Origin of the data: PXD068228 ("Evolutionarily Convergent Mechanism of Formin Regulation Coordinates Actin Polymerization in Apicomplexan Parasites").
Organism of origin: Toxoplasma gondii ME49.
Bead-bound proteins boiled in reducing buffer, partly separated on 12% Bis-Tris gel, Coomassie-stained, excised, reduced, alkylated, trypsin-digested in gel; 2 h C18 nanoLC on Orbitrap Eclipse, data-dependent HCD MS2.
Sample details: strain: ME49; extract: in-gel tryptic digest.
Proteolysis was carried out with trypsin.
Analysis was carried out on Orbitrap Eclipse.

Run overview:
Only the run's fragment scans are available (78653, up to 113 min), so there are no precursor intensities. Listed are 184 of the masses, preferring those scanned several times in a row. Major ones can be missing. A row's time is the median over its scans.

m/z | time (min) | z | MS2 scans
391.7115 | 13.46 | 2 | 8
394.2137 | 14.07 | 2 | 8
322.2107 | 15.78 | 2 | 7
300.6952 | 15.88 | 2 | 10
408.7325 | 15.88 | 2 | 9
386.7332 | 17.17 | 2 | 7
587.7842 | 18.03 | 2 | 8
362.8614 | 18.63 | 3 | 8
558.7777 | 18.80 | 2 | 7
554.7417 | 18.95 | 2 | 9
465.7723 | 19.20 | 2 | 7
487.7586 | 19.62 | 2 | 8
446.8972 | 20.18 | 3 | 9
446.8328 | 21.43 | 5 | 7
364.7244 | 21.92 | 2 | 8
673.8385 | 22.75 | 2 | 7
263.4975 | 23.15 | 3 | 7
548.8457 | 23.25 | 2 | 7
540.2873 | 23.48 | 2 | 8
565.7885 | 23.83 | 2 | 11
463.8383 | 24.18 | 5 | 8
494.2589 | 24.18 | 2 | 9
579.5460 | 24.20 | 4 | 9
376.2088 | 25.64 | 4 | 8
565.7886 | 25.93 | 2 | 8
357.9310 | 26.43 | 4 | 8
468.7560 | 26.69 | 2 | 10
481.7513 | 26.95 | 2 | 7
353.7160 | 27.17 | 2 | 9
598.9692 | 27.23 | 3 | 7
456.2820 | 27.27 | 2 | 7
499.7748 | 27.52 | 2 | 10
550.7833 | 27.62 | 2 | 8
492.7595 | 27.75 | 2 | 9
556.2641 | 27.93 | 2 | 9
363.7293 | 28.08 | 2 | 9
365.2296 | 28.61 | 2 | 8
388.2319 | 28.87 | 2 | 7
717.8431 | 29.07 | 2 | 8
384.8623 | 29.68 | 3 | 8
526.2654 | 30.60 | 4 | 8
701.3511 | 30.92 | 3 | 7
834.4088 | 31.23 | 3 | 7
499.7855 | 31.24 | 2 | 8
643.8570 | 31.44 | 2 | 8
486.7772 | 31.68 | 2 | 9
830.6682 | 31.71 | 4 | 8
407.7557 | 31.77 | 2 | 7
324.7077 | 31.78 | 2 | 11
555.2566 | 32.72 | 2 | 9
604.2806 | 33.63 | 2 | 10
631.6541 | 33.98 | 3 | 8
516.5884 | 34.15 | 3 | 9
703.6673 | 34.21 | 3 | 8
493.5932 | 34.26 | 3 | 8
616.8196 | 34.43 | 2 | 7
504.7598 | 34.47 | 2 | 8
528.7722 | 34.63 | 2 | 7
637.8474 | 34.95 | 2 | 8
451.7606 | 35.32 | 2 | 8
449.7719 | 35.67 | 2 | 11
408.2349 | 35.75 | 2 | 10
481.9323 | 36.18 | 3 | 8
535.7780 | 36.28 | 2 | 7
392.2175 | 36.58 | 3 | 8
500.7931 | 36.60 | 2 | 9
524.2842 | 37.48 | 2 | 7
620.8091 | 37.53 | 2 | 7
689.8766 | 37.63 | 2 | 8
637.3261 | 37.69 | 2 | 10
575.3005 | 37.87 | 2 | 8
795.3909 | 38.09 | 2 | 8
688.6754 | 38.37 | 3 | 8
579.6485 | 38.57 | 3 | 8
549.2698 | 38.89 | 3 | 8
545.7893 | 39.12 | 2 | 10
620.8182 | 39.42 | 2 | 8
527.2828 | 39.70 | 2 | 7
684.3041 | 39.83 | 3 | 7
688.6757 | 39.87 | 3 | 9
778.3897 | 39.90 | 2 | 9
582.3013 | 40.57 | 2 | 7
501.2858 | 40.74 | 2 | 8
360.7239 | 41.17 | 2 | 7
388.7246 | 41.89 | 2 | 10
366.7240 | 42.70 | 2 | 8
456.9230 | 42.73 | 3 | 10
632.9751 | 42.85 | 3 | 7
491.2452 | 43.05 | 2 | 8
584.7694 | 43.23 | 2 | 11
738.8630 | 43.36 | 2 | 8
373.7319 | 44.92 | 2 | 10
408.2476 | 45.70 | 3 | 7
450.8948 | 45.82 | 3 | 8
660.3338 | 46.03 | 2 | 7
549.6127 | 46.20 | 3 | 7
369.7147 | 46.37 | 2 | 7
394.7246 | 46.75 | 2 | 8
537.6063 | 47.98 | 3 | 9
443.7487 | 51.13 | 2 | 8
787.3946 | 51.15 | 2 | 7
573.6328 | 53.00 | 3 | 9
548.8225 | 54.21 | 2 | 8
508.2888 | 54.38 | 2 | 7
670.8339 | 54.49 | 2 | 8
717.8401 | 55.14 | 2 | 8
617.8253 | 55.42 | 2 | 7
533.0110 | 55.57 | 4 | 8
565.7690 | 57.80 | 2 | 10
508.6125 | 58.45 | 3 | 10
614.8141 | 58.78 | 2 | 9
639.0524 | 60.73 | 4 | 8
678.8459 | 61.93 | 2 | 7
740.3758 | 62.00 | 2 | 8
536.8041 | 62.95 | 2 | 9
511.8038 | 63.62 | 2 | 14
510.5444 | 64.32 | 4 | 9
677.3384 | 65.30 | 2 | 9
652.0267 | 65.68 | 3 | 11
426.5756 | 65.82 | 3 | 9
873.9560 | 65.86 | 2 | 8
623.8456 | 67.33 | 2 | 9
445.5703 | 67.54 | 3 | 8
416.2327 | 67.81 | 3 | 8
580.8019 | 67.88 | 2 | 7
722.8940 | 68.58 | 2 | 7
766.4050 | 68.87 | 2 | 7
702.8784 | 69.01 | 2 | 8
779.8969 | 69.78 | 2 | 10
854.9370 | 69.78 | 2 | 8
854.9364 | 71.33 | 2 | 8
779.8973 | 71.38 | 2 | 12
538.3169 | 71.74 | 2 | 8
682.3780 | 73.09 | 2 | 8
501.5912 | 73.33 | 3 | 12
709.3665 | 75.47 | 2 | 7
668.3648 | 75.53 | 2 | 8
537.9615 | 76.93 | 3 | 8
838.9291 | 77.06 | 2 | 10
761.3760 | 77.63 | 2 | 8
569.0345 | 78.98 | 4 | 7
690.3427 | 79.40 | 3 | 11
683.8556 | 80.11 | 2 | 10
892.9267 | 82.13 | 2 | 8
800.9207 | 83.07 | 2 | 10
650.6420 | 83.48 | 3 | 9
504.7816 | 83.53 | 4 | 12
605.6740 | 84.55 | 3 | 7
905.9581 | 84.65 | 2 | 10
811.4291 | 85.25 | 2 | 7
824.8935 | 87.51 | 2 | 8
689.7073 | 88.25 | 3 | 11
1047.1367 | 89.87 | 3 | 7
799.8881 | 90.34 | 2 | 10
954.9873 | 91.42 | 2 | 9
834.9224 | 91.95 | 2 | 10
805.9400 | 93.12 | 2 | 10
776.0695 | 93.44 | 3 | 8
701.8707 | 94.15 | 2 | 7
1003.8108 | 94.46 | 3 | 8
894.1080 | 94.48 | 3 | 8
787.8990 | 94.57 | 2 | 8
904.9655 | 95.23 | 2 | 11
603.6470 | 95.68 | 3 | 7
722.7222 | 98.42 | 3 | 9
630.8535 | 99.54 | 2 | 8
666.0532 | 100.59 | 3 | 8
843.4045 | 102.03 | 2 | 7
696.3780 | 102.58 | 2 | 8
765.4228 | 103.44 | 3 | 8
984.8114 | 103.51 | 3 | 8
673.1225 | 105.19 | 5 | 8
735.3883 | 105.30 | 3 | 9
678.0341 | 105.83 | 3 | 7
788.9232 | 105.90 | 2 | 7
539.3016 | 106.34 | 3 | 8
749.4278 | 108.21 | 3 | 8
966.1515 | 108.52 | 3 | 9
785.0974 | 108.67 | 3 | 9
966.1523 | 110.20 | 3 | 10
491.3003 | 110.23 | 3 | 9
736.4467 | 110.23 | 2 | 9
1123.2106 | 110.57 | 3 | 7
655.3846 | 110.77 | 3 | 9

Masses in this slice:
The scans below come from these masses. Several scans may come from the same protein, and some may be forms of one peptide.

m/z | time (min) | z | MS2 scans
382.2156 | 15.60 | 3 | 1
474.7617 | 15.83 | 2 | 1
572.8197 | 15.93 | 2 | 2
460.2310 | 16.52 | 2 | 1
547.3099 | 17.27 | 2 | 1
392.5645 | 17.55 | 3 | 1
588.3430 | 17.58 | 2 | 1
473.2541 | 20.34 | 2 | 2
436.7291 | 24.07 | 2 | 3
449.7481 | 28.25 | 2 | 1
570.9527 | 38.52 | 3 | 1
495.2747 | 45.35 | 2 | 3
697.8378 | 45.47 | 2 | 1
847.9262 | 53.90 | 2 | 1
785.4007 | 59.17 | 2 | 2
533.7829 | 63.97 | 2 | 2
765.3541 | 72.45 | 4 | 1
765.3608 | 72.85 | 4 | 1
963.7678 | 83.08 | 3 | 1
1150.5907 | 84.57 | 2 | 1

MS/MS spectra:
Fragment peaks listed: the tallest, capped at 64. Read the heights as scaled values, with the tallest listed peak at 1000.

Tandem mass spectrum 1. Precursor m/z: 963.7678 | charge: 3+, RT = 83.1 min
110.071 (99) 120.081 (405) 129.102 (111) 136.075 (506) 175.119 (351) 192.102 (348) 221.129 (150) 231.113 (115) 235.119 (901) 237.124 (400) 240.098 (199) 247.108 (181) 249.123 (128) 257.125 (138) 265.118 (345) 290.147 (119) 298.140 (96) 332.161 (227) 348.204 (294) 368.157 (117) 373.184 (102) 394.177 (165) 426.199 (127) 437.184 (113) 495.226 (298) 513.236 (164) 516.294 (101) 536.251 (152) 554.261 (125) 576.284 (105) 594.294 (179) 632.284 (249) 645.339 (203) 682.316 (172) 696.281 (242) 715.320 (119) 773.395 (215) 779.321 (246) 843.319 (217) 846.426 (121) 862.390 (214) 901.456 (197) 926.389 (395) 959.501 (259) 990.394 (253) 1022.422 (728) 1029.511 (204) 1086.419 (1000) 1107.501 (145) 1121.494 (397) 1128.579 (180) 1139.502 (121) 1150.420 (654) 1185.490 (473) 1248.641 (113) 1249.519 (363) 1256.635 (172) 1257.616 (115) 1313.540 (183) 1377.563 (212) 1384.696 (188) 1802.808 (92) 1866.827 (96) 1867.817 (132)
Peptide matches:
1. YTFTVPHLPAEQQQVC(+57.02)FM(+15.99)C(+57.02)VM(+15.99)DR [99%]
From: SAG-related sequence SRS44 (SRS44, S8EZL1)
Fragment assignments: immonium H = 110.071 | immonium F = 120.081 | immonium Y = 136.075 | y1 = 175.119 | internal TF-CO = 221.129 | internal TF-H2O = 231.113 | internal PH = 235.119 | a2 = 237.124 | b2-H2O = 247.108 | internal TF = 249.123 | internal QQ = 257.125 | b2 = 265.118 | y2 = 290.147 | internal PAE = 298.140 | internal PHL = 348.204 | y3-CH4SO = 373.184 | b3-H2O = 394.177 | internal PAEQ = 426.199 | y3 = 437.184 | b4-H2O = 495.226 | b4 = 513.236 | internal PHLPA = 516.294 | y4 = 536.251 | internal PAEQQ = 554.261 | b5-H2O = 594.294 | y5-CH4SO = 632.284 | internal PHLPAE = 645.339 | internal PAEQQQ = 682.316 | y5 = 696.281 | y6-CH4SO = 779.321 | y6 = 843.319 | b7 = 846.426 | y7-CH4SO = 926.389 | b8 = 959.501 | y7 = 990.394 | y8-CH4SO = 1086.419 | y18-CH4SO^2 = 1107.501 | y18^2 = 1139.502 | y8 = 1150.420 | y9-CH4SO = 1185.490 | b11 = 1256.635 | y10-CH4SO = 1313.540 | y10 = 1377.563 | b12 = 1384.696

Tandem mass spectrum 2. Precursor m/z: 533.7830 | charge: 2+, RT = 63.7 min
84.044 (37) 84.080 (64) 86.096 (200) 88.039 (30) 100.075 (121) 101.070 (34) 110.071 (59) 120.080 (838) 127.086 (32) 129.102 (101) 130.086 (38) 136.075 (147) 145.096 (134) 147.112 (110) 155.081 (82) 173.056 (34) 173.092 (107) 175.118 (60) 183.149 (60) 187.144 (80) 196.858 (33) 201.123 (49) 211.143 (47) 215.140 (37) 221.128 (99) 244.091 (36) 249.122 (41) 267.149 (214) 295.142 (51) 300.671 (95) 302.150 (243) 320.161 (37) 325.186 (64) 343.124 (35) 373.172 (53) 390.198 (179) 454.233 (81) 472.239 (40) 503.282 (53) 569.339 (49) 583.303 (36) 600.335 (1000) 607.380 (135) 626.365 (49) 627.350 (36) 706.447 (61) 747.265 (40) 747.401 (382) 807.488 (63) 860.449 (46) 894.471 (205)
Peptide matches:
1. ATFFPLNEK [99%]
From: SAG-related sequence SRS44 (SRS44, S8EZL1)
Fragment assignments: immonium E-H2O = 84.044 | immonium K-NH3 = 84.080 | immonium L/I = 86.096 | immonium F = 120.080 | y1-H2O = 129.102 | y1-NH3 = 130.086 | a2 = 145.096 | y1 = 147.112 | b2-H2O = 155.081 | b2 = 173.092 | internal PL-CO = 183.149 | internal PL = 211.143 | internal TF-CO = 221.128 | internal NE = 244.091 | internal TF = 249.122 | internal FF-CO = 267.149 | internal FF = 295.142 | y5^2 = 300.671 | b3-H2O = 302.150 | b3 = 320.161 | internal PLN = 325.186 | y3-NH3 = 373.172 | y3 = 390.198 | y4 = 503.282 | y5-NH3 = 583.303 | y5 = 600.335 | y6 = 747.401 | y7 = 894.471

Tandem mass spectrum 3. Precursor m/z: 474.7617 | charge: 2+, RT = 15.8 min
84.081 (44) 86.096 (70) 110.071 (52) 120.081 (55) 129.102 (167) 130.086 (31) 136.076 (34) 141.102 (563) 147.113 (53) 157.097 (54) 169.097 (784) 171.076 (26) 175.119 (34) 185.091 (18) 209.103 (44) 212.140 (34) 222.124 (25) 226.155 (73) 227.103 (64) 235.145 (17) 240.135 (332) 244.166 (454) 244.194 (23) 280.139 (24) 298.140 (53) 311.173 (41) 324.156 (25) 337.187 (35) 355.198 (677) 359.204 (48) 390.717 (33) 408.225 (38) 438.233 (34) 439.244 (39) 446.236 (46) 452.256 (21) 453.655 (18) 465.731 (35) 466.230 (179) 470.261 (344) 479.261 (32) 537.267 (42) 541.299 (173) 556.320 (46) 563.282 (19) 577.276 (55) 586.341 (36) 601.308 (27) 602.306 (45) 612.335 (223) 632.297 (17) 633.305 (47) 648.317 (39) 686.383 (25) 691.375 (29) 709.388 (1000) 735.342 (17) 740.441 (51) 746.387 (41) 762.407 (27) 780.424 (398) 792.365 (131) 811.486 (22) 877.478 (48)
Peptide matches:
1. APAPAAPEPK [99%]
From: SAG-related sequence SRS44 (SRS44, S8EZL1)
Fragment assignments: immonium K-NH3 = 84.081 | y1-H2O = 129.102 | y1-NH3 = 130.086 | a2 = 141.102 | y1 = 147.113 | b2 = 169.097 | a3 = 212.140 | b3-H2O = 222.124 | y2-H2O = 226.155 | internal PE = 227.103 | b3 = 240.135 | y2 = 244.166 | internal APE = 298.140 | internal APAA = 311.173 | internal PEP = 324.156 | b4 = 337.187 | y7^2 = 355.198 | y8^2 = 390.717 | b5 = 408.225 | y9^2 = 439.244 | internal PAAPE = 466.230 | y4 = 470.261 | b6 = 479.261 | y5 = 541.299 | internal PAAPEP = 563.282 | y6 = 612.335 | y7-H2O = 691.375 | y7 = 709.388 | y8 = 780.424 | y9 = 877.478

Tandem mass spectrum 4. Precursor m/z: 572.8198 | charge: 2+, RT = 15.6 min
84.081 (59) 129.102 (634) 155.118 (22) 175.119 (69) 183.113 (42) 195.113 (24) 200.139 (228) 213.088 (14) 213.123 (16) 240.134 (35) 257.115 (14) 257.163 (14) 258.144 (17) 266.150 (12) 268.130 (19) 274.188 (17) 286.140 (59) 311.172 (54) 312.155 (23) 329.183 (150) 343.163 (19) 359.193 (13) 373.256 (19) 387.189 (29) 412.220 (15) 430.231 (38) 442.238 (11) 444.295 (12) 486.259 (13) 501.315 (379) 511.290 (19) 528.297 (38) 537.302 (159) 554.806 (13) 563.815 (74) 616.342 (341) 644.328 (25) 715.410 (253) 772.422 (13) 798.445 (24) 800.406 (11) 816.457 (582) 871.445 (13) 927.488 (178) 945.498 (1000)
Peptide matches:
1. AKETVDGAVVR [99%]
From: SAG-related sequence SRS44 (SRS44, S8EZL1)
Fragment assignments: immonium K-NH3 = 84.081 | y1 = 175.119 | b2-NH3 = 183.113 | b2 = 200.139 | internal KE-H2O = 240.134 | y2-NH3 = 257.163 | internal KE = 258.144 | y2 = 274.188 | b3-H2O = 311.172 | b3-NH3 = 312.155 | b3 = 329.183 | internal VDGA = 343.163 | internal KET = 359.193 | y3 = 373.256 | b4-H2O = 412.220 | b4 = 430.231 | y4 = 444.295 | y5 = 501.315 | b5-H2O = 511.290 | y10-H2O^2 = 528.297 | y10^2 = 537.302 | precursor-H2O^2 = 563.815 | y6 = 616.342 | b6 = 644.328 | y7 = 715.410 | y8-H2O = 798.445 | y8 = 816.457 | b9 = 871.445 | y9-H2O = 927.488 | y9 = 945.498

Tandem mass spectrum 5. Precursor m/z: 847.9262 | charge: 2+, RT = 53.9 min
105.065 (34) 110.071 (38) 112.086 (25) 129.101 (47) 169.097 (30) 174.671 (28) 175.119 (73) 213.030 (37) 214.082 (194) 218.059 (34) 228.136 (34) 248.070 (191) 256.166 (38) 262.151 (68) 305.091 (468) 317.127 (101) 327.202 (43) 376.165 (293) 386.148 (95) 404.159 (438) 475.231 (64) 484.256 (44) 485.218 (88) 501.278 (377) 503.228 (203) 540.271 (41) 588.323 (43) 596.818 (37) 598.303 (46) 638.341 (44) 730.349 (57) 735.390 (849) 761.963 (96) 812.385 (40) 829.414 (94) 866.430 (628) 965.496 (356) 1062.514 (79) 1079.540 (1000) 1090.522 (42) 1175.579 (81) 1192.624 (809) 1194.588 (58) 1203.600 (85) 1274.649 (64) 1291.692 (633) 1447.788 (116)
Peptide matches:
1. SC(+57.02)GVVINVMPHPAASR [99%]
From: SAG-related sequence SRS44 (SRS44, S8EZL1)
Fragment assignments: immonium H = 110.071 | immonium R-NH3 = 112.086 | internal PA = 169.097 | y1 = 175.119 | internal C(+57.02)G = 218.059 | internal IN = 228.136 | b2 = 248.070 | internal GVV = 256.166 | y2 = 262.151 | b3 = 305.091 | internal C(+57.02)GV = 317.127 | internal VIN = 327.202 | a4 = 376.165 | b4-H2O = 386.148 | b4 = 404.159 | a5 = 475.231 | y5-NH3 = 484.256 | b5-H2O = 485.218 | y5 = 501.278 | b5 = 503.228 | y10^2 = 540.271 | y11^2 = 596.818 | b6-H2O = 598.303 | y6 = 638.341 | b7 = 730.349 | y7 = 735.390 | y8 = 866.430 | y9 = 965.496 | y10-NH3 = 1062.514 | y10 = 1079.540 | y11 = 1192.624 | y12 = 1291.692 | y14 = 1447.788

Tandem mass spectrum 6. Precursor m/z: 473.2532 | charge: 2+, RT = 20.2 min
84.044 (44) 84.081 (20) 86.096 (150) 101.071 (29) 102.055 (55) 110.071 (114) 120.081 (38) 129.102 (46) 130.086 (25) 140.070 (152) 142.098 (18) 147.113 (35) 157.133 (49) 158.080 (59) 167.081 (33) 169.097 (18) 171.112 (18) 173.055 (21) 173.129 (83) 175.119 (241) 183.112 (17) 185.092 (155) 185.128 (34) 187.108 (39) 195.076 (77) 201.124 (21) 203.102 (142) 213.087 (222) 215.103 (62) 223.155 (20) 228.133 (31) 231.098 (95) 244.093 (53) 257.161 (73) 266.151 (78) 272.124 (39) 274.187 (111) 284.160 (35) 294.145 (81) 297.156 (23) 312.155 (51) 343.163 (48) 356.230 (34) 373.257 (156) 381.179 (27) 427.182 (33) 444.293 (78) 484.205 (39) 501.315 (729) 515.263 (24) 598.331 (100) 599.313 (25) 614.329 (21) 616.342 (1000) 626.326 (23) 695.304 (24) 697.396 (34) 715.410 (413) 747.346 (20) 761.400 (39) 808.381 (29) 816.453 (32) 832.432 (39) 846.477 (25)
Relative to scan 4, this peptide measures about 199.13 Da lighter. Shared peaks include scan 4's y1, y2, y3, y4, y5, y6, y7 and y8. Moved by the same mass: that scan's b4 to 231.098 (b2 here).
Peptide matches:
1. ETVDGAVVR [99%]
From: SAG-related sequence SRS44 (SRS44, S8EZL1)
Fragment assignments: immonium E-H2O = 84.044 | a1 = 102.055 | internal AV = 171.112 | internal DG = 173.055 | internal TV-CO = 173.129 | y1 = 175.119 | internal TV-H2O = 183.112 | internal VD-CO = 187.108 | internal TV = 201.124 | a2 = 203.102 | b2-H2O = 213.087 | internal VD = 215.103 | internal GAV = 228.133 | b2 = 231.098 | internal DGA = 244.093 | y2-NH3 = 257.161 | internal VDG = 272.124 | y2 = 274.187 | b3-H2O = 312.155 | internal VDGA = 343.163 | y3-NH3 = 356.230 | y3 = 373.257 | b4-H2O = 427.182 | y4 = 444.293 | b5-H2O = 484.205 | y5 = 501.315 | y6-H2O = 598.331 | y6-NH3 = 599.313 | y6 = 616.342 | y7-H2O = 697.396 | y7 = 715.410 | y8 = 816.453

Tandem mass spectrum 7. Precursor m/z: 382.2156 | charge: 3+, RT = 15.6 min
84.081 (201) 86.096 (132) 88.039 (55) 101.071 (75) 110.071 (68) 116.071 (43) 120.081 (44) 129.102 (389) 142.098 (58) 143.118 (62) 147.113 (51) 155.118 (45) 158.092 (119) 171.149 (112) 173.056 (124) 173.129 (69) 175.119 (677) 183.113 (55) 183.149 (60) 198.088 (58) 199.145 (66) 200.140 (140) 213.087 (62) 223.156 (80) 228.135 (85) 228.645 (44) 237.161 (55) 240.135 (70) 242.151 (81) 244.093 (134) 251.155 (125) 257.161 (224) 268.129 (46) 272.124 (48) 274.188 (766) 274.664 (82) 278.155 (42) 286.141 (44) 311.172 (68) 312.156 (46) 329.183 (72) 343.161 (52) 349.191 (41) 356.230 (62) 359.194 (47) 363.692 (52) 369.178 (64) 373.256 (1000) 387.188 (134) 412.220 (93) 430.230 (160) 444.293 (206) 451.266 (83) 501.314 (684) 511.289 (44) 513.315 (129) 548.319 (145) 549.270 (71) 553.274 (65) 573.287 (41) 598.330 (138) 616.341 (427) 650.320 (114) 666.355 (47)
Same neutral mass as scan 4, at another charge and at about the same time. Shared peaks include scan 4's b3, b4, y1, y2, y3, y4, y5 and y6.
Peptide matches:
1. AKETVDGAVVR [99%]
From: SAG-related sequence SRS44 (SRS44, S8EZL1)
Fragment assignments: immonium K-NH3 = 84.081 | immonium D = 88.039 | y1-NH3 = 158.092 | internal VV-CO = 171.149 | internal DG = 173.056 | y1 = 175.119 | b2-NH3 = 183.113 | internal VV = 199.145 | b2 = 200.140 | internal GAV = 228.135 | internal DGA = 244.093 | y2-NH3 = 257.161 | internal VDG = 272.124 | y2 = 274.188 | b3-H2O = 311.172 | b3-NH3 = 312.156 | b3 = 329.183 | internal VDGA = 343.161 | y3-NH3 = 356.230 | internal KET = 359.194 | y3 = 373.256 | b4-H2O = 412.220 | b4 = 430.230 | y4 = 444.293 | y5 = 501.314 | b5-H2O = 511.289 | y6-H2O = 598.330 | y6 = 616.341

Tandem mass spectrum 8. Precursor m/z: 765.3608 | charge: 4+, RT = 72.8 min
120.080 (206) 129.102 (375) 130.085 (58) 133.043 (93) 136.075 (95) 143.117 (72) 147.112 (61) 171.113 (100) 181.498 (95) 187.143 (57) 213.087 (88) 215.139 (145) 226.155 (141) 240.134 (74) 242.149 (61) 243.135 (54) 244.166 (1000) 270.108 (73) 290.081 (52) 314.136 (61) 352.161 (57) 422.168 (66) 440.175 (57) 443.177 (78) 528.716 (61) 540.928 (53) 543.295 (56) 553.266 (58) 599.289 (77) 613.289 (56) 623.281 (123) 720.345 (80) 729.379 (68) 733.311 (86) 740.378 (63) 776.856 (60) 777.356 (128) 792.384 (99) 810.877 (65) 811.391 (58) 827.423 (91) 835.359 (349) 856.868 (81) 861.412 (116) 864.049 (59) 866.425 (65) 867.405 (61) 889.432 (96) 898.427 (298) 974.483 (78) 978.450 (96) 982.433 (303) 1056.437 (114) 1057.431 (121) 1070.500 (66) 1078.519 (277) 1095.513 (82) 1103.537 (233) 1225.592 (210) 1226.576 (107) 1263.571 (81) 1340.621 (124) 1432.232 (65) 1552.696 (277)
Peptide matches:
1. IEKPGGSASFEC(+57.02)PDGSTIFPDHADALDPK [90%]
From: SAG-related sequence SRS44 (SRS44, S8EZL1)
Fragment assignments: immonium F = 120.080 | y1-H2O = 129.102 | y1-NH3 = 130.085 | immonium C(cam) = 133.043 | y1 = 147.112 | internal PD = 213.087 | a2 = 215.139 | y2-H2O = 226.155 | b2 = 243.135 | y2 = 244.166 | internal PDG = 270.108 | internal EC(+57.02) = 290.081 | y17^3 = 599.289 | y11^2 = 613.289 | b12-H2O^2 = 623.281 | y7 = 729.379 | b22^3 = 777.356 | y15^2 = 792.384 | b9 = 827.423 | y8 = 866.425 | y17-H2O^2 = 889.432 | y17^2 = 898.427 | b10 = 974.483 | y18^2 = 978.450 | y28^3 = 982.433 | y10 = 1078.519 | b11 = 1103.537 | y11 = 1225.592 | b12 = 1263.571

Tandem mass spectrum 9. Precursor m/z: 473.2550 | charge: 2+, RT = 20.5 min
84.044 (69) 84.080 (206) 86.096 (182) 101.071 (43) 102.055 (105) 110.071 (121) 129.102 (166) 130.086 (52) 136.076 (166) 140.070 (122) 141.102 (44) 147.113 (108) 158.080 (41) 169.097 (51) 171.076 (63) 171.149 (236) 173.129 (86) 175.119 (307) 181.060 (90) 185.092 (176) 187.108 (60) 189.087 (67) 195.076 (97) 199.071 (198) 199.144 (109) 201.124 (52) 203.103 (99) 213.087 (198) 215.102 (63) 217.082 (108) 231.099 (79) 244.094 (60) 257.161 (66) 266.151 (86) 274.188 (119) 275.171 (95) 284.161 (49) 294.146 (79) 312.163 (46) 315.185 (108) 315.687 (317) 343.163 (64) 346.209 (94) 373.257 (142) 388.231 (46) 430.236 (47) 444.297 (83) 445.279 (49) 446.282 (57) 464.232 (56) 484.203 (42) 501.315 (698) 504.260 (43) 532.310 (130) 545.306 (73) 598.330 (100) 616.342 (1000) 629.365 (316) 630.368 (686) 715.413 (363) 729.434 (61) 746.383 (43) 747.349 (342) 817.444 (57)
Same precursor as scan 6 and at about the same time. The peaks in common include that scan's b2, y1, y2, y3, y4, y5, y6 and y7.
Peptide matches:
1. ETVDGAVVR [99%]
From: SAG-related sequence SRS44 (SRS44, S8EZL1)
Fragment assignments: immonium E-H2O = 84.044 | a1 = 102.055 | y1 = 175.119 | a2 = 203.103 | b2-H2O = 213.087 | b2 = 231.099 | internal DGA = 244.094 | y2-NH3 = 257.161 | y2 = 274.188 | internal VDGA = 343.163 | y3 = 373.257 | y4 = 444.297 | b5-H2O = 484.203 | y5 = 501.315 | y6-H2O = 598.330 | y6 = 616.342 | y7 = 715.413
Looks chimeric with: ESVPSVAGAK (2+), giving y1 = 147.113 | b2 = 217.082 | y3 = 275.171 | y4 = 346.209 | y5 = 445.279 | y6 = 532.310 | y7 = 629.365

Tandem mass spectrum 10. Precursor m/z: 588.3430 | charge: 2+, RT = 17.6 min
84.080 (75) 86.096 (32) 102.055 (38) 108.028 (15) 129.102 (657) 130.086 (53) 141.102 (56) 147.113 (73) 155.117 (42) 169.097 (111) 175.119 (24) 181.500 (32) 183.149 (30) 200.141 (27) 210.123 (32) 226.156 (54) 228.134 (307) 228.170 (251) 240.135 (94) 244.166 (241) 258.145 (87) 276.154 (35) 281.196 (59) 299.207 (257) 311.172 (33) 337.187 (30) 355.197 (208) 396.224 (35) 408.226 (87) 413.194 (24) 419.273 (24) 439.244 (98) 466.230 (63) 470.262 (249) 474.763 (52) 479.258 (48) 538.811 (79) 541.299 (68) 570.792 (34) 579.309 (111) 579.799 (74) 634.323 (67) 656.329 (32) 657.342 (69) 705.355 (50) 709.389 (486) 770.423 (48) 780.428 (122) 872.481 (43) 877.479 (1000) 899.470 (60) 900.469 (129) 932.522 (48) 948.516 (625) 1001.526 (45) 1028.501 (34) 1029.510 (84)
Compared with scan 3, the neutral mass is about 227.16 Da heavier. The peaks in common include scan 3's y2, y4, y5, y7, y7^2, y8, y9 and y9^2.
Peptide matches:
1. VKAPAPAAPEPK [99%]
From: SAG-related sequence SRS44 (SRS44, S8EZL1)
Fragment assignments: immonium K-NH3 = 84.080 | immonium E = 102.055 | y1-H2O = 129.102 | y1-NH3 = 130.086 | internal AP-CO = 141.102 | y1 = 147.113 | internal AP = 169.097 | internal KA = 200.141 | y2-H2O = 226.156 | b2 = 228.170 | internal APA = 240.135 | y2 = 244.166 | b3-H2O = 281.196 | b3 = 299.207 | internal APAA = 311.172 | internal APAP = 337.187 | y7^2 = 355.197 | internal PAPAA = 408.226 | y9^2 = 439.244 | internal PAAPE = 466.230 | y4 = 470.262 | y10^2 = 474.763 | y11^2 = 538.811 | y5 = 541.299 | y7 = 709.389 | y8 = 780.428 | y9 = 877.479 | b10 = 932.522 | y10 = 948.516

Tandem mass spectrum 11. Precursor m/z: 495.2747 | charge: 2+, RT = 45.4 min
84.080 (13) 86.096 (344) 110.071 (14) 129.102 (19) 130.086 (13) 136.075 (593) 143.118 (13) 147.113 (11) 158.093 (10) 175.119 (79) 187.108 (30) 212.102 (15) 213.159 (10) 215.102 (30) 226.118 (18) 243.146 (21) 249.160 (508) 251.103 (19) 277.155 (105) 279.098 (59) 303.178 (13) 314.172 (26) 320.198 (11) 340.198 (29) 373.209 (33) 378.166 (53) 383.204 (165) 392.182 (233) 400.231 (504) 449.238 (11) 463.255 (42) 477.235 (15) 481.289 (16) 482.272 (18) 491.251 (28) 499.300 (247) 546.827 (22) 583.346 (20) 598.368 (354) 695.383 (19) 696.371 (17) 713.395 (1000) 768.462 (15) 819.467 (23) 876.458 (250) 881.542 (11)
Peptide matches:
1. LYDVVPGAR [99%]
From: SAG-related sequence SRS44 (SRS44, S8EZL1)
Fragment assignments: immonium L/I = 86.096 | immonium Y = 136.075 | y1-NH3 = 158.093 | y1 = 175.119 | internal DV-CO = 187.108 | internal DV = 215.102 | internal PGA = 226.118 | a2 = 249.160 | internal YD-CO = 251.103 | b2 = 277.155 | internal YD = 279.098 | y3 = 303.178 | internal DVV = 314.172 | internal YDV = 378.166 | y4-NH3 = 383.204 | b3 = 392.182 | y4 = 400.231 | a4 = 463.255 | internal YDVV = 477.235 | y5-NH3 = 482.272 | b4 = 491.251 | y5 = 499.300 | y6 = 598.368 | y7-H2O = 695.383 | y7-NH3 = 696.371 | y7 = 713.395 | y8 = 876.458
Looks chimeric with: YIDPNLGKPLPEK (3+), giving y1 = 147.113 | y3 = 373.209 | y5 = 583.346 | y7 = 768.462 | y8 = 881.542

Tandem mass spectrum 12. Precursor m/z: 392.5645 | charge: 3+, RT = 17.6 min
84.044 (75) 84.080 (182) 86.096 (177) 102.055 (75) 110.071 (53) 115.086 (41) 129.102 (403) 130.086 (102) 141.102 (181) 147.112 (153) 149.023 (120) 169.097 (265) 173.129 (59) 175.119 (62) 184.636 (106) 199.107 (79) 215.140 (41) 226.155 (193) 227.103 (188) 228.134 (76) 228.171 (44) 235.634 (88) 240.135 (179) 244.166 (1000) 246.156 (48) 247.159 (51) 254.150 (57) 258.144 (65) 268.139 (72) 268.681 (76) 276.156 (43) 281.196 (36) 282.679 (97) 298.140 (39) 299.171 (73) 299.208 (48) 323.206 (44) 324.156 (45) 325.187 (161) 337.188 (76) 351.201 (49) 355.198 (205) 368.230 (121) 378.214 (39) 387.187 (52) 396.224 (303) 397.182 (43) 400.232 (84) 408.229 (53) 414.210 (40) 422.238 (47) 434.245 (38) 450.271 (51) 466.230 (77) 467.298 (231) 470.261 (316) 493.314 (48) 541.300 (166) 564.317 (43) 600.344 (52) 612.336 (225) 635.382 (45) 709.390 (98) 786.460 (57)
Same neutral mass as scan 10, at another charge and at about the same time. Shared peaks include that scan's b2, b3, y1, y2, y4, y5, y7 and y7^2.
Peptide matches:
1. VKAPAPAAPEPK [99%]
From: SAG-related sequence SRS44 (SRS44, S8EZL1)
Fragment assignments: immonium E-H2O = 84.044 | immonium K-NH3 = 84.080 | immonium E = 102.055 | y1-H2O = 129.102 | y1-NH3 = 130.086 | b3-H2O^2 = 141.102 | y1 = 147.112 | internal AP = 169.097 | internal PE-CO = 199.107 | y2-H2O = 226.155 | internal PE = 227.103 | b2 = 228.171 | y4^2 = 235.634 | internal APA = 240.135 | y2 = 244.166 | b3-H2O = 281.196 | b6^2 = 282.679 | internal APE = 298.140 | b3 = 299.208 | internal PEP = 324.156 | internal APAP = 337.188 | y7^2 = 355.198 | internal KAPA = 368.230 | b5-NH3 = 450.271 | internal PAAPE = 466.230 | b5 = 467.298 | y4 = 470.261 | y5 = 541.300 | y6 = 612.336 | b7 = 635.382 | y7 = 709.390

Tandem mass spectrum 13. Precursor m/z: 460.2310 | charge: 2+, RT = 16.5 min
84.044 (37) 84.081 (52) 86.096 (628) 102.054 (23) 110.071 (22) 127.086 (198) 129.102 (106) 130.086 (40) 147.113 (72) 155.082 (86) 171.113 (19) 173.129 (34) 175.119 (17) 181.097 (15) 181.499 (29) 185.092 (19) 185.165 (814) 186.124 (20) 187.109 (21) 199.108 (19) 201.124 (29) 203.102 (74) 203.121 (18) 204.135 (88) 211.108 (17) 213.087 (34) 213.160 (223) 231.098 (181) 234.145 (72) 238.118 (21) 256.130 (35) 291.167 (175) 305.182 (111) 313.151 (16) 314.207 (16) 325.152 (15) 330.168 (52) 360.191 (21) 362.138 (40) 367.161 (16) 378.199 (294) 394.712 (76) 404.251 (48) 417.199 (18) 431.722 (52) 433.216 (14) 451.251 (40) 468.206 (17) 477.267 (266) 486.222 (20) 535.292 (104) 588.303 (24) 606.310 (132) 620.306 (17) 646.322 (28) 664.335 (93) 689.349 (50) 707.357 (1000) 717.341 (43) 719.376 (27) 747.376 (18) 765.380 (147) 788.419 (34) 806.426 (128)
Peptide matches:
1. GPTEMVASK [99%]
From: SAG-related sequence SRS44 (SRS44, S8EZL1)
Fragment assignments: immonium E-H2O = 84.044 | immonium K-NH3 = 84.081 | immonium E = 102.054 | a2 = 127.086 | y1-H2O = 129.102 | y1-NH3 = 130.086 | y1 = 147.113 | b2 = 155.082 | y2 = 234.145 | b3-H2O = 238.118 | b3 = 256.130 | y3 = 305.182 | b4-H2O = 367.161 | y4 = 404.251 | y8^2 = 431.722 | y5 = 535.292 | y6-H2O = 646.322 | y6 = 664.335 | y7-H2O = 747.376 | y7 = 765.380
Looks chimeric with: LVTEVSSGK (2+), giving y2 = 204.135 | b2 = 213.160 | y3 = 291.167 | b3 = 314.207 | y4 = 378.199 | y5 = 477.267 | y6 = 606.310 | y7 = 707.357 | y8 = 806.426

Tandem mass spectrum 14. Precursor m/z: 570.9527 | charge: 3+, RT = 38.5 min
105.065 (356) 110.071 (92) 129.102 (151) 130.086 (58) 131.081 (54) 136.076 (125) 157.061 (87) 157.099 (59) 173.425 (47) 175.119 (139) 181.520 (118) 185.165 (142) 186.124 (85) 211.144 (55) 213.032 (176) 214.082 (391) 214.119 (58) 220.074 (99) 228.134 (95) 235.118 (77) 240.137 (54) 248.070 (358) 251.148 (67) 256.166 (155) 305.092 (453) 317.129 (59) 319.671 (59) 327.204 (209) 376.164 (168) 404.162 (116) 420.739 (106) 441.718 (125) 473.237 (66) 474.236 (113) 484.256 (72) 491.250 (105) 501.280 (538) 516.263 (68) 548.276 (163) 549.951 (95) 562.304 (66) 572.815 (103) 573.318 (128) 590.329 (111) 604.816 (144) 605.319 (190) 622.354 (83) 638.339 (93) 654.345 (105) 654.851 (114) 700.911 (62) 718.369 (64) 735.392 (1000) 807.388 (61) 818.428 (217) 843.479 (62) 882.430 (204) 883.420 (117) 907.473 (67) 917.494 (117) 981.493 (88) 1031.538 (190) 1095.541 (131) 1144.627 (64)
Compared with scan 5, this peptide measures about 16.00 Da heavier. Recurring here: scan 5's b2, b3, b4, y1, y5, y6 and y7. Moved by the same mass, divided by the ion's charge: that scan's y8 to 882.430, y9 to 981.493, y10 to 1095.541, y10^2 to 548.276, y11^2 to 604.816.
Peptide matches:
1. SC(+57.02)GVVINVM(+15.99)PHPAASR [99%]
From: SAG-related sequence SRS44 (SRS44, S8EZL1)
Fragment assignments: immonium H = 110.071 | internal GV-CO = 129.102 | internal GV = 157.099 | y1 = 175.119 | internal NV-CO = 186.124 | internal NV = 214.119 | a2 = 220.074 | internal IN = 228.134 | internal PH = 235.118 | internal PAA = 240.137 | b2 = 248.070 | internal GVV = 256.166 | b3 = 305.092 | internal C(+57.02)GV = 317.129 | y6^2 = 319.671 | internal VIN = 327.204 | a4 = 376.164 | b4 = 404.162 | y8^2 = 441.718 | internal INVM(+15.99) = 474.236 | y5-NH3 = 484.256 | y9^2 = 491.250 | y5 = 501.280 | y10^2 = 548.276 | y11-CH4SO^2 = 572.815 | y11-CH4SO^2 M+1 = 573.318 | y11^2 = 604.816 | y11^2 M+1 = 605.319 | y12-CH4SO^2 = 622.354 | y6 = 638.339 | y12^2 = 654.345 | y12^2 M+1 = 654.851 | y7-NH3 = 718.369 | y7 = 735.392 | y8-CH4SO = 818.428 | y8 = 882.430 | y9-CH4SO = 917.494 | y9 = 981.493 | y10-CH4SO = 1031.538 | y10 = 1095.541 | y11-CH4SO = 1144.627

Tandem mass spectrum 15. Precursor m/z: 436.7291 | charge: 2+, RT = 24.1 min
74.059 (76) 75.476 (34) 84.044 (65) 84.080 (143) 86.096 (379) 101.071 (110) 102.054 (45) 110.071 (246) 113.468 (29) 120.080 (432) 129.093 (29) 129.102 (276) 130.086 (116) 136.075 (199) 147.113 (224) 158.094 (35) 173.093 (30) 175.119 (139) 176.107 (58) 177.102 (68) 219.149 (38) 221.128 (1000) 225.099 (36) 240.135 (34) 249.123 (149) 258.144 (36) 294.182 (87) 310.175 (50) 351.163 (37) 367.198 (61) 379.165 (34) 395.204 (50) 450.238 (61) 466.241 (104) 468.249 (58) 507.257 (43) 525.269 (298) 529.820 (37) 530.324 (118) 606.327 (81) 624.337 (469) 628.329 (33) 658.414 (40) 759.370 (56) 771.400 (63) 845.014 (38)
Peptide matches:
1. TFVGTGYK [99%]
From: SAG-related sequence SRS44 (SRS44, S8EZL1)
Fragment assignments: a1 = 74.059 | immonium K-NH3 = 84.080 | immonium F = 120.080 | y1-H2O = 129.102 | y1-NH3 = 130.086 | immonium Y = 136.075 | y1 = 147.113 | a2 = 221.128 | internal VGT-H2O = 240.135 | b2 = 249.123 | internal VGT = 258.144 | y2 = 310.175 | y3 = 367.198 | y4-H2O = 450.238 | y4 = 468.249 | y5-H2O = 507.257 | y5 = 525.269 | y6-H2O = 606.327 | y6 = 624.337 | y7 = 771.400

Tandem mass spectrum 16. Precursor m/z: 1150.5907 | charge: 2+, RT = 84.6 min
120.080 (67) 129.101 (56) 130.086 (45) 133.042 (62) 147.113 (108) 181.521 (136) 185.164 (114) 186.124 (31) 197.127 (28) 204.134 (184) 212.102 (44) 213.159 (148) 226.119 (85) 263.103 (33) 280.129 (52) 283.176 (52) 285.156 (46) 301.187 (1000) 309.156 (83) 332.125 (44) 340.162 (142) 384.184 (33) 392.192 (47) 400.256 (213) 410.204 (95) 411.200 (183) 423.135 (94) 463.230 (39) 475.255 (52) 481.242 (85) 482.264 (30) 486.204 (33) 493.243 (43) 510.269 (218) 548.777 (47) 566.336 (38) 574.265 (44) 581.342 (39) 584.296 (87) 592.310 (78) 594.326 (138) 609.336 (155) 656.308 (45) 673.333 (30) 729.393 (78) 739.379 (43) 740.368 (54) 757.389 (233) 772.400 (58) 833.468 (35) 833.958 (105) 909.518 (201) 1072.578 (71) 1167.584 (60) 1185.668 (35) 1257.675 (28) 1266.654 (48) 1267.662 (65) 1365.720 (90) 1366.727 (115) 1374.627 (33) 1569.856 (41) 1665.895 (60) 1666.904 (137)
Peptide matches:
1. LVFDC(+57.02)PPNTALYPQNAVVPGK [99%]
From: SAG-related sequence SRS44 (SRS44, S8EZL1)
Fragment assignments: immonium F = 120.080 | y1-H2O = 129.101 | y1-NH3 = 130.086 | immonium C(cam) = 133.042 | y1 = 147.113 | a2 = 185.164 | y2-H2O = 186.124 | y2 = 204.134 | b2 = 213.159 | y3-H2O = 283.176 | internal NAV = 285.156 | y3 = 301.187 | internal PPN = 309.156 | internal PQN = 340.162 | y4 = 400.256 | internal PPNT = 410.204 | internal PQNA = 411.200 | internal FDC(+57.02) = 423.135 | b4 = 475.255 | internal PPNTA = 481.242 | internal PQNAV = 510.269 | internal PPNTAL = 594.326 | internal PQNAVV = 609.336 | y9 = 909.518 | y10 = 1072.578 | y11 = 1185.668 | b12-NH3 = 1374.627 | y16 = 1665.895

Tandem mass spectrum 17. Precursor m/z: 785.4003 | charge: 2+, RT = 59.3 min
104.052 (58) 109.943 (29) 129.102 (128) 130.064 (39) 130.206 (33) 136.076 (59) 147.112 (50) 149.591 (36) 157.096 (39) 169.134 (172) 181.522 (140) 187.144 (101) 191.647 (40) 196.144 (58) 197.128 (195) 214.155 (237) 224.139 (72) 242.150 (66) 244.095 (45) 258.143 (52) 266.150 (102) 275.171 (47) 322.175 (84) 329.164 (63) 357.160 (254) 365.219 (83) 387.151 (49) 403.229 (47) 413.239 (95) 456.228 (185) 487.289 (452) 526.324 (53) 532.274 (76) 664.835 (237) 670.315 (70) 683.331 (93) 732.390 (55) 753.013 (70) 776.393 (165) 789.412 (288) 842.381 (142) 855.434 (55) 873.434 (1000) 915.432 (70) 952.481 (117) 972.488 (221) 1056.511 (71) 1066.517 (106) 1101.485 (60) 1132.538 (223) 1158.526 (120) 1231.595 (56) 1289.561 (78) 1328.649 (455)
Peptide matches:
1. QLPVC(+57.02)VPSSDPSVGK [99%]
From: SAG-related sequence SRS44 (SRS44, S8EZL1)
Fragment assignments: y1-H2O = 129.102 | y1 = 147.112 | internal VG = 157.096 | internal PV-CO = 169.134 | internal PV = 197.128 | a2 = 214.155 | b2-H2O = 224.139 | b2 = 242.150 | b3-NH3 = 322.175 | internal PVC(+57.02) = 357.160 | internal PSSD = 387.151 | internal PVC(+57.02)V = 456.228 | y5 = 487.289 | y13^2 = 664.835 | y8 = 776.393 | y9-H2O = 855.434 | y9 = 873.434 | y10 = 972.488 | y11 = 1132.538 | y12 = 1231.595 | y13 = 1328.649
Looks chimeric with: KPGDDAVTMGEGMNYGSLEQQK (3+), giving y2 = 275.171 | y3 = 403.229 | y4 = 532.274 | b7 = 683.331 | y6 = 732.390 | y7 = 789.412 | y8 = 952.481 | y9 = 1066.517 | b11 = 1101.485

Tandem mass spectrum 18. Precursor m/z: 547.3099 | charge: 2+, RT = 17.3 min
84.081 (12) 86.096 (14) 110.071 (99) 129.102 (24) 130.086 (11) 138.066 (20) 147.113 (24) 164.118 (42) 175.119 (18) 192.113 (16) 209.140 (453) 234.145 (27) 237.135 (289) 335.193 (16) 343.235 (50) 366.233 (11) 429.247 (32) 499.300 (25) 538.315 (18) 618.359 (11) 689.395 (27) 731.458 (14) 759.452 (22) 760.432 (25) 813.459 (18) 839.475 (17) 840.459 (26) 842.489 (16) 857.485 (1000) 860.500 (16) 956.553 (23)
Peptide matches:
1. HVPAAATTGLR [99%]
From: SAG-related sequence SRS44 (SRS44, S8EZL1)
Fragment assignments: immonium L/I = 86.096 | immonium H = 110.071 | y1 = 175.119 | a2 = 209.140 | b2 = 237.135 | y9^2 = 429.247 | y6 = 618.359 | y7 = 689.395 | y8 = 760.432 | y9-H2O = 839.475 | y9-NH3 = 840.459 | y9 = 857.485 | y10 = 956.553
Looks chimeric with: RKVDFLTSK (2+), giving y1 = 147.113 | y2 = 234.145 | y3 = 335.193 | b4 = 499.300 | b6 = 759.452 | b7 = 860.500

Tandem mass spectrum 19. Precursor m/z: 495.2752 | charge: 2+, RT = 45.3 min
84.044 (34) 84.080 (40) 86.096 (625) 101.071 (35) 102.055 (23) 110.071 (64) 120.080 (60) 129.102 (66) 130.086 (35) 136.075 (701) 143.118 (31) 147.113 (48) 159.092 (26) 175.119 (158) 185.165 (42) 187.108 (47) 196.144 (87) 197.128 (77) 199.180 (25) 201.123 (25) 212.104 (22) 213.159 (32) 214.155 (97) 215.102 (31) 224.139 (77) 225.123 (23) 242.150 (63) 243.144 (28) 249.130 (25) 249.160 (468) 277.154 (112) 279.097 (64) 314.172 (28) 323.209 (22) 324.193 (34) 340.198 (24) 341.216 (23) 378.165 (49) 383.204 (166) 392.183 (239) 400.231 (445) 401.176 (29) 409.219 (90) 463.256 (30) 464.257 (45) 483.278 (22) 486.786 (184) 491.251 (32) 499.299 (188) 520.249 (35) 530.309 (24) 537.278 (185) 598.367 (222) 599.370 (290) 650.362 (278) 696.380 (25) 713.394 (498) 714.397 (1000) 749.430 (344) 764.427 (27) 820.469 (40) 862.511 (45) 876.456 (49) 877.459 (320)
The same precursor as scan 11 and at about the same time. Recurring here: that scan's b3, b4, y1, y4, y5, y6, y7 and y8.
Peptide matches:
1. LYDVVPGAR [99%]
From: SAG-related sequence SRS44 (SRS44, S8EZL1)
Fragment assignments: immonium L/I = 86.096 | immonium Y = 136.075 | y1 = 175.119 | internal DV-CO = 187.108 | internal VP = 197.128 | internal DV = 215.102 | a2 = 249.160 | b2 = 277.154 | internal YD = 279.097 | internal DVV = 314.172 | internal YDV = 378.165 | y4-NH3 = 383.204 | b3 = 392.183 | y4 = 400.231 | a4 = 463.256 | b4 = 491.251 | y5 = 499.299 | y6 = 598.367 | y7 = 713.394 | y8 = 876.456
Looks chimeric with: QLVLQYAR (2+), giving b2 = 242.150 | b3 = 341.216 | y3 = 409.219 | y4 = 537.278 | y5 = 650.362 | y6 = 749.430 | y7 = 862.511

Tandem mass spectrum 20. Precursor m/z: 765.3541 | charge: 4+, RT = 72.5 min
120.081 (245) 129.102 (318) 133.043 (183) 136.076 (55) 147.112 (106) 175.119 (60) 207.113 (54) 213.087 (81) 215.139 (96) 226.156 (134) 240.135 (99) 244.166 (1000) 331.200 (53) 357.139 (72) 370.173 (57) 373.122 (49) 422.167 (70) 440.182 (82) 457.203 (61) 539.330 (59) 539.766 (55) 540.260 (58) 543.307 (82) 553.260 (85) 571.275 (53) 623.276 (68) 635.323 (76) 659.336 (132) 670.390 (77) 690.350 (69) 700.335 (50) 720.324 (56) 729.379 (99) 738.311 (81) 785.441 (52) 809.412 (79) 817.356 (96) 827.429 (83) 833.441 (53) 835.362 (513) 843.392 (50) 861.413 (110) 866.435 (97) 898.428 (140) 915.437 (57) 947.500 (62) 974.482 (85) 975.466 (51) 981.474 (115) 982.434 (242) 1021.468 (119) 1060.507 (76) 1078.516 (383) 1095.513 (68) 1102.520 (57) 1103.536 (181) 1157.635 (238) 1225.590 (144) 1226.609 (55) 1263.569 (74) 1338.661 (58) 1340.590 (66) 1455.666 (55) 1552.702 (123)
Same precursor as scan 8 and at about the same time. Recurring here: scan 8's y1, y2, y7, y8, y10, y11, y17^2 and y28^3.
Peptide matches:
1. IEKPGGSASFEC(+57.02)PDGSTIFPDHADALDPK [90%]
From: SAG-related sequence SRS44 (SRS44, S8EZL1)
Fragment assignments: immonium F = 120.081 | y1-H2O = 129.102 | immonium C(cam) = 133.043 | y1 = 147.112 | internal PD = 213.087 | a2 = 215.139 | y2-H2O = 226.156 | y2 = 244.166 | internal PDGS = 357.139 | internal PGGSA = 370.173 | internal PGGSAS = 457.203 | y10^2 = 539.766 | y5 = 543.307 | internal PDGSTI = 571.275 | b12-H2O^2 = 623.276 | y7 = 729.379 | b9-H2O = 809.412 | b9 = 827.429 | y8 = 866.435 | y17^2 = 898.428 | b10 = 974.482 | y9 = 981.474 | y28^3 = 982.434 | y10-H2O = 1060.507 | y10 = 1078.516 | b11 = 1103.536 | y11 = 1225.590 | b12 = 1263.569 | y12 = 1338.661

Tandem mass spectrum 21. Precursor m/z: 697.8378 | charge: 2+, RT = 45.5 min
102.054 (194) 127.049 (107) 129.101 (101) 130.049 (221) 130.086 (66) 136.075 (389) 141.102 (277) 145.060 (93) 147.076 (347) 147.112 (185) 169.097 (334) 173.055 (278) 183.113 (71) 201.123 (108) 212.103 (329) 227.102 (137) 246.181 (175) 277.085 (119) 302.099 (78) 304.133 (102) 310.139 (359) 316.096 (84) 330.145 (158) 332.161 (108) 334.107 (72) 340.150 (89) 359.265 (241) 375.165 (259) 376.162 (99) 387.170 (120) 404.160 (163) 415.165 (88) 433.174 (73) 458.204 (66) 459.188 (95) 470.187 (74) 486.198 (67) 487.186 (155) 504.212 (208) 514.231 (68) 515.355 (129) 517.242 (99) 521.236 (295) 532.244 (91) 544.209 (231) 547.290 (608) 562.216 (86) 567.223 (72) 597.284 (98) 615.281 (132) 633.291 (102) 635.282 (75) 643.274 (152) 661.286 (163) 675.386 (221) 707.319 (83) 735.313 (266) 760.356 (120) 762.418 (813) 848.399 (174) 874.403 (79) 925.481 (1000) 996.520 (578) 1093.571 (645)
Peptide matches:
1. GDEPAYSC(+57.02)GVIVK [99%]
From: SAG-related sequence SRS44 (SRS44, S8EZL1)
Fragment assignments: immonium E = 102.054 | y1-H2O = 129.101 | y1-NH3 = 130.086 | immonium Y = 136.075 | internal PA-CO = 141.102 | a2 = 145.060 | y1 = 147.112 | internal PA = 169.097 | b2 = 173.055 | internal EP = 227.102 | y2 = 246.181 | b3 = 302.099 | internal PAY = 332.161 | y3 = 359.265 | internal SC(+57.02)GV = 404.160 | b5 = 470.187 | y5 = 515.355 | y10^2 = 547.290 | y6 = 675.386 | y7 = 762.418 | y8 = 925.481 | y9 = 996.520 | y10 = 1093.571
Looks chimeric with: EVEM(+15.99)GVVNPNYQ (2+), giving y1 = 147.076 | y2 = 310.139 | y4 = 521.236 | b5 = 562.216 | y5 = 635.282 | b6 = 661.286 | b7 = 760.356 | b8 = 874.403

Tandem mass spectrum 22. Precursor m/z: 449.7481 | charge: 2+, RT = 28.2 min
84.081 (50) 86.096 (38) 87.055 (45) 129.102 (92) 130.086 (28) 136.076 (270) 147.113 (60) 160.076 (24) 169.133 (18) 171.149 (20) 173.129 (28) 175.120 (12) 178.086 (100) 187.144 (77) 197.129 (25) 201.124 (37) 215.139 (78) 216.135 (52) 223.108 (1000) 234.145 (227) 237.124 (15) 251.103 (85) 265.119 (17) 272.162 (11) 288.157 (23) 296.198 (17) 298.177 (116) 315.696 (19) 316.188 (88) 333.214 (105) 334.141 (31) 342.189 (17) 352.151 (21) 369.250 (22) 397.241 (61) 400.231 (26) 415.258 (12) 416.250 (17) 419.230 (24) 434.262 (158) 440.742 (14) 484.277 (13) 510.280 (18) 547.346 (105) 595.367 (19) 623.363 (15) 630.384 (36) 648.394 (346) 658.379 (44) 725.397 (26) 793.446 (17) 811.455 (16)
Peptide matches:
1. SYTLTVSK [99%]
From: SAG-related sequence SRS44 (SRS44, S8EZL1)
Fragment assignments: immonium K-NH3 = 84.081 | immonium L/I = 86.096 | y1-H2O = 129.102 | y1-NH3 = 130.086 | immonium Y = 136.076 | y1 = 147.113 | internal TV-CO = 173.129 | internal TL-CO = 187.144 | internal TL-H2O = 197.129 | internal TV = 201.124 | internal TL = 215.139 | y2-H2O = 216.135 | a2 = 223.108 | y2 = 234.145 | internal YT-CO = 237.124 | b2 = 251.103 | internal YT = 265.119 | internal TVS = 288.157 | y6-H2O^2 = 315.696 | y3-NH3 = 316.188 | y3 = 333.214 | b3-H2O = 334.141 | b3 = 352.151 | internal TLTV = 415.258 | y4-H2O = 416.250 | y4 = 434.262 | precursor-H2O^2 = 440.742 | y5 = 547.346 | y6-H2O = 630.384 | y6 = 648.394 | y7-H2O = 793.446 | y7 = 811.455

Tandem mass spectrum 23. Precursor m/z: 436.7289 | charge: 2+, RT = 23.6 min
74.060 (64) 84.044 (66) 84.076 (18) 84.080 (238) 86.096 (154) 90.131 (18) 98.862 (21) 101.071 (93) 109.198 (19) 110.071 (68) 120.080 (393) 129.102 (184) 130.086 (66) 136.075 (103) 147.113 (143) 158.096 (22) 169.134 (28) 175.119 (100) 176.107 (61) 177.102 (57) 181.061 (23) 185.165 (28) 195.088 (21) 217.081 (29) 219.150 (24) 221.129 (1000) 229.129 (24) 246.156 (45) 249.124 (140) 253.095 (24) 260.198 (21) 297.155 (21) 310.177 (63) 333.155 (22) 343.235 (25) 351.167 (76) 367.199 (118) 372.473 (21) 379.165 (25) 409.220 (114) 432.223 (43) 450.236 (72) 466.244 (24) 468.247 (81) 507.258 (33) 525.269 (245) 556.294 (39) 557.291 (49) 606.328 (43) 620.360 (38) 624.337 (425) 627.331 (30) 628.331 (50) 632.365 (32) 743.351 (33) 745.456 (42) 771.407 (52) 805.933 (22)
The same precursor as scan 15. The peaks in common include scan 15's b2, y1, y2, y3, y4, y5, y6 and y7.
Peptide matches:
1. TFVGTGYK [99%]
From: SAG-related sequence SRS44 (SRS44, S8EZL1)
Fragment assignments: a1 = 74.060 | immonium K-NH3 = 84.080 | immonium F = 120.080 | y1-H2O = 129.102 | y1-NH3 = 130.086 | immonium Y = 136.075 | y1 = 147.113 | a2 = 221.129 | b2 = 249.124 | y2 = 310.177 | y3 = 367.199 | internal GTGY = 379.165 | y4-H2O = 450.236 | y4 = 468.247 | y5-H2O = 507.258 | y5 = 525.269 | y6-H2O = 606.328 | y6 = 624.337 | y7 = 771.407

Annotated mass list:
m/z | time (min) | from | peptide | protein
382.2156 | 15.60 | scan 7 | AKETVDGAVVR | SRS44
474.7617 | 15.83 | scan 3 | APAPAAPEPK | SRS44
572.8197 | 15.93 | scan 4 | AKETVDGAVVR | SRS44
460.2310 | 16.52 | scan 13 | GPTEMVASK | SRS44
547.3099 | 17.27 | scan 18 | HVPAAATTGLR | SRS44
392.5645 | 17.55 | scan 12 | VKAPAPAAPEPK | SRS44
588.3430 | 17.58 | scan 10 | VKAPAPAAPEPK | SRS44
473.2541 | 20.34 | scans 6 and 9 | ETVDGAVVR | SRS44
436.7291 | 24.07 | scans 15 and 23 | TFVGTGYK | SRS44
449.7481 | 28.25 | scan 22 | SYTLTVSK | SRS44
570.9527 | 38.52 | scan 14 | SC(+57.02)GVVINVM(+15.99)PHPAASR | SRS44
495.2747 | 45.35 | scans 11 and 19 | LYDVVPGAR | SRS44
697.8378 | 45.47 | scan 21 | GDEPAYSC(+57.02)GVIVK | SRS44
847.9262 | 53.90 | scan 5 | SC(+57.02)GVVINVMPHPAASR | SRS44
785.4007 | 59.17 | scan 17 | QLPVC(+57.02)VPSSDPSVGK | SRS44
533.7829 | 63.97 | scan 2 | ATFFPLNEK | SRS44
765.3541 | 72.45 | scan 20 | IEKPGGSASFEC(+57.02)PDGSTIFPDHADALDPK | SRS44
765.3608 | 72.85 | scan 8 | IEKPGGSASFEC(+57.02)PDGSTIFPDHADALDPK | SRS44
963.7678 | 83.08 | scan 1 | YTFTVPHLPAEQQQVC(+57.02)FM(+15.99)C(+57.02)VM(+15.99)DR | SRS44
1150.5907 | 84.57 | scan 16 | LVFDC(+57.02)PPNTALYPQNAVVPGK | SRS44

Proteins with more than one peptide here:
- Scans 1, 2, 3, 4, 5, 6, 7, 8, 9, 10, 11, 12, 13, 14, 15, 16, 17, 18, 19, 20, 21, 22 and 23: 16 peptides of SAG-related sequence SRS44 (SRS44, S8EZL1). These scans cover residues 1454-1483, 1497-1505, 1508-1526, 1541-1580, 1592-1620, 1636-1644, 1653-1683, 1688-1703 and 1713-1723 of its 2451 residues.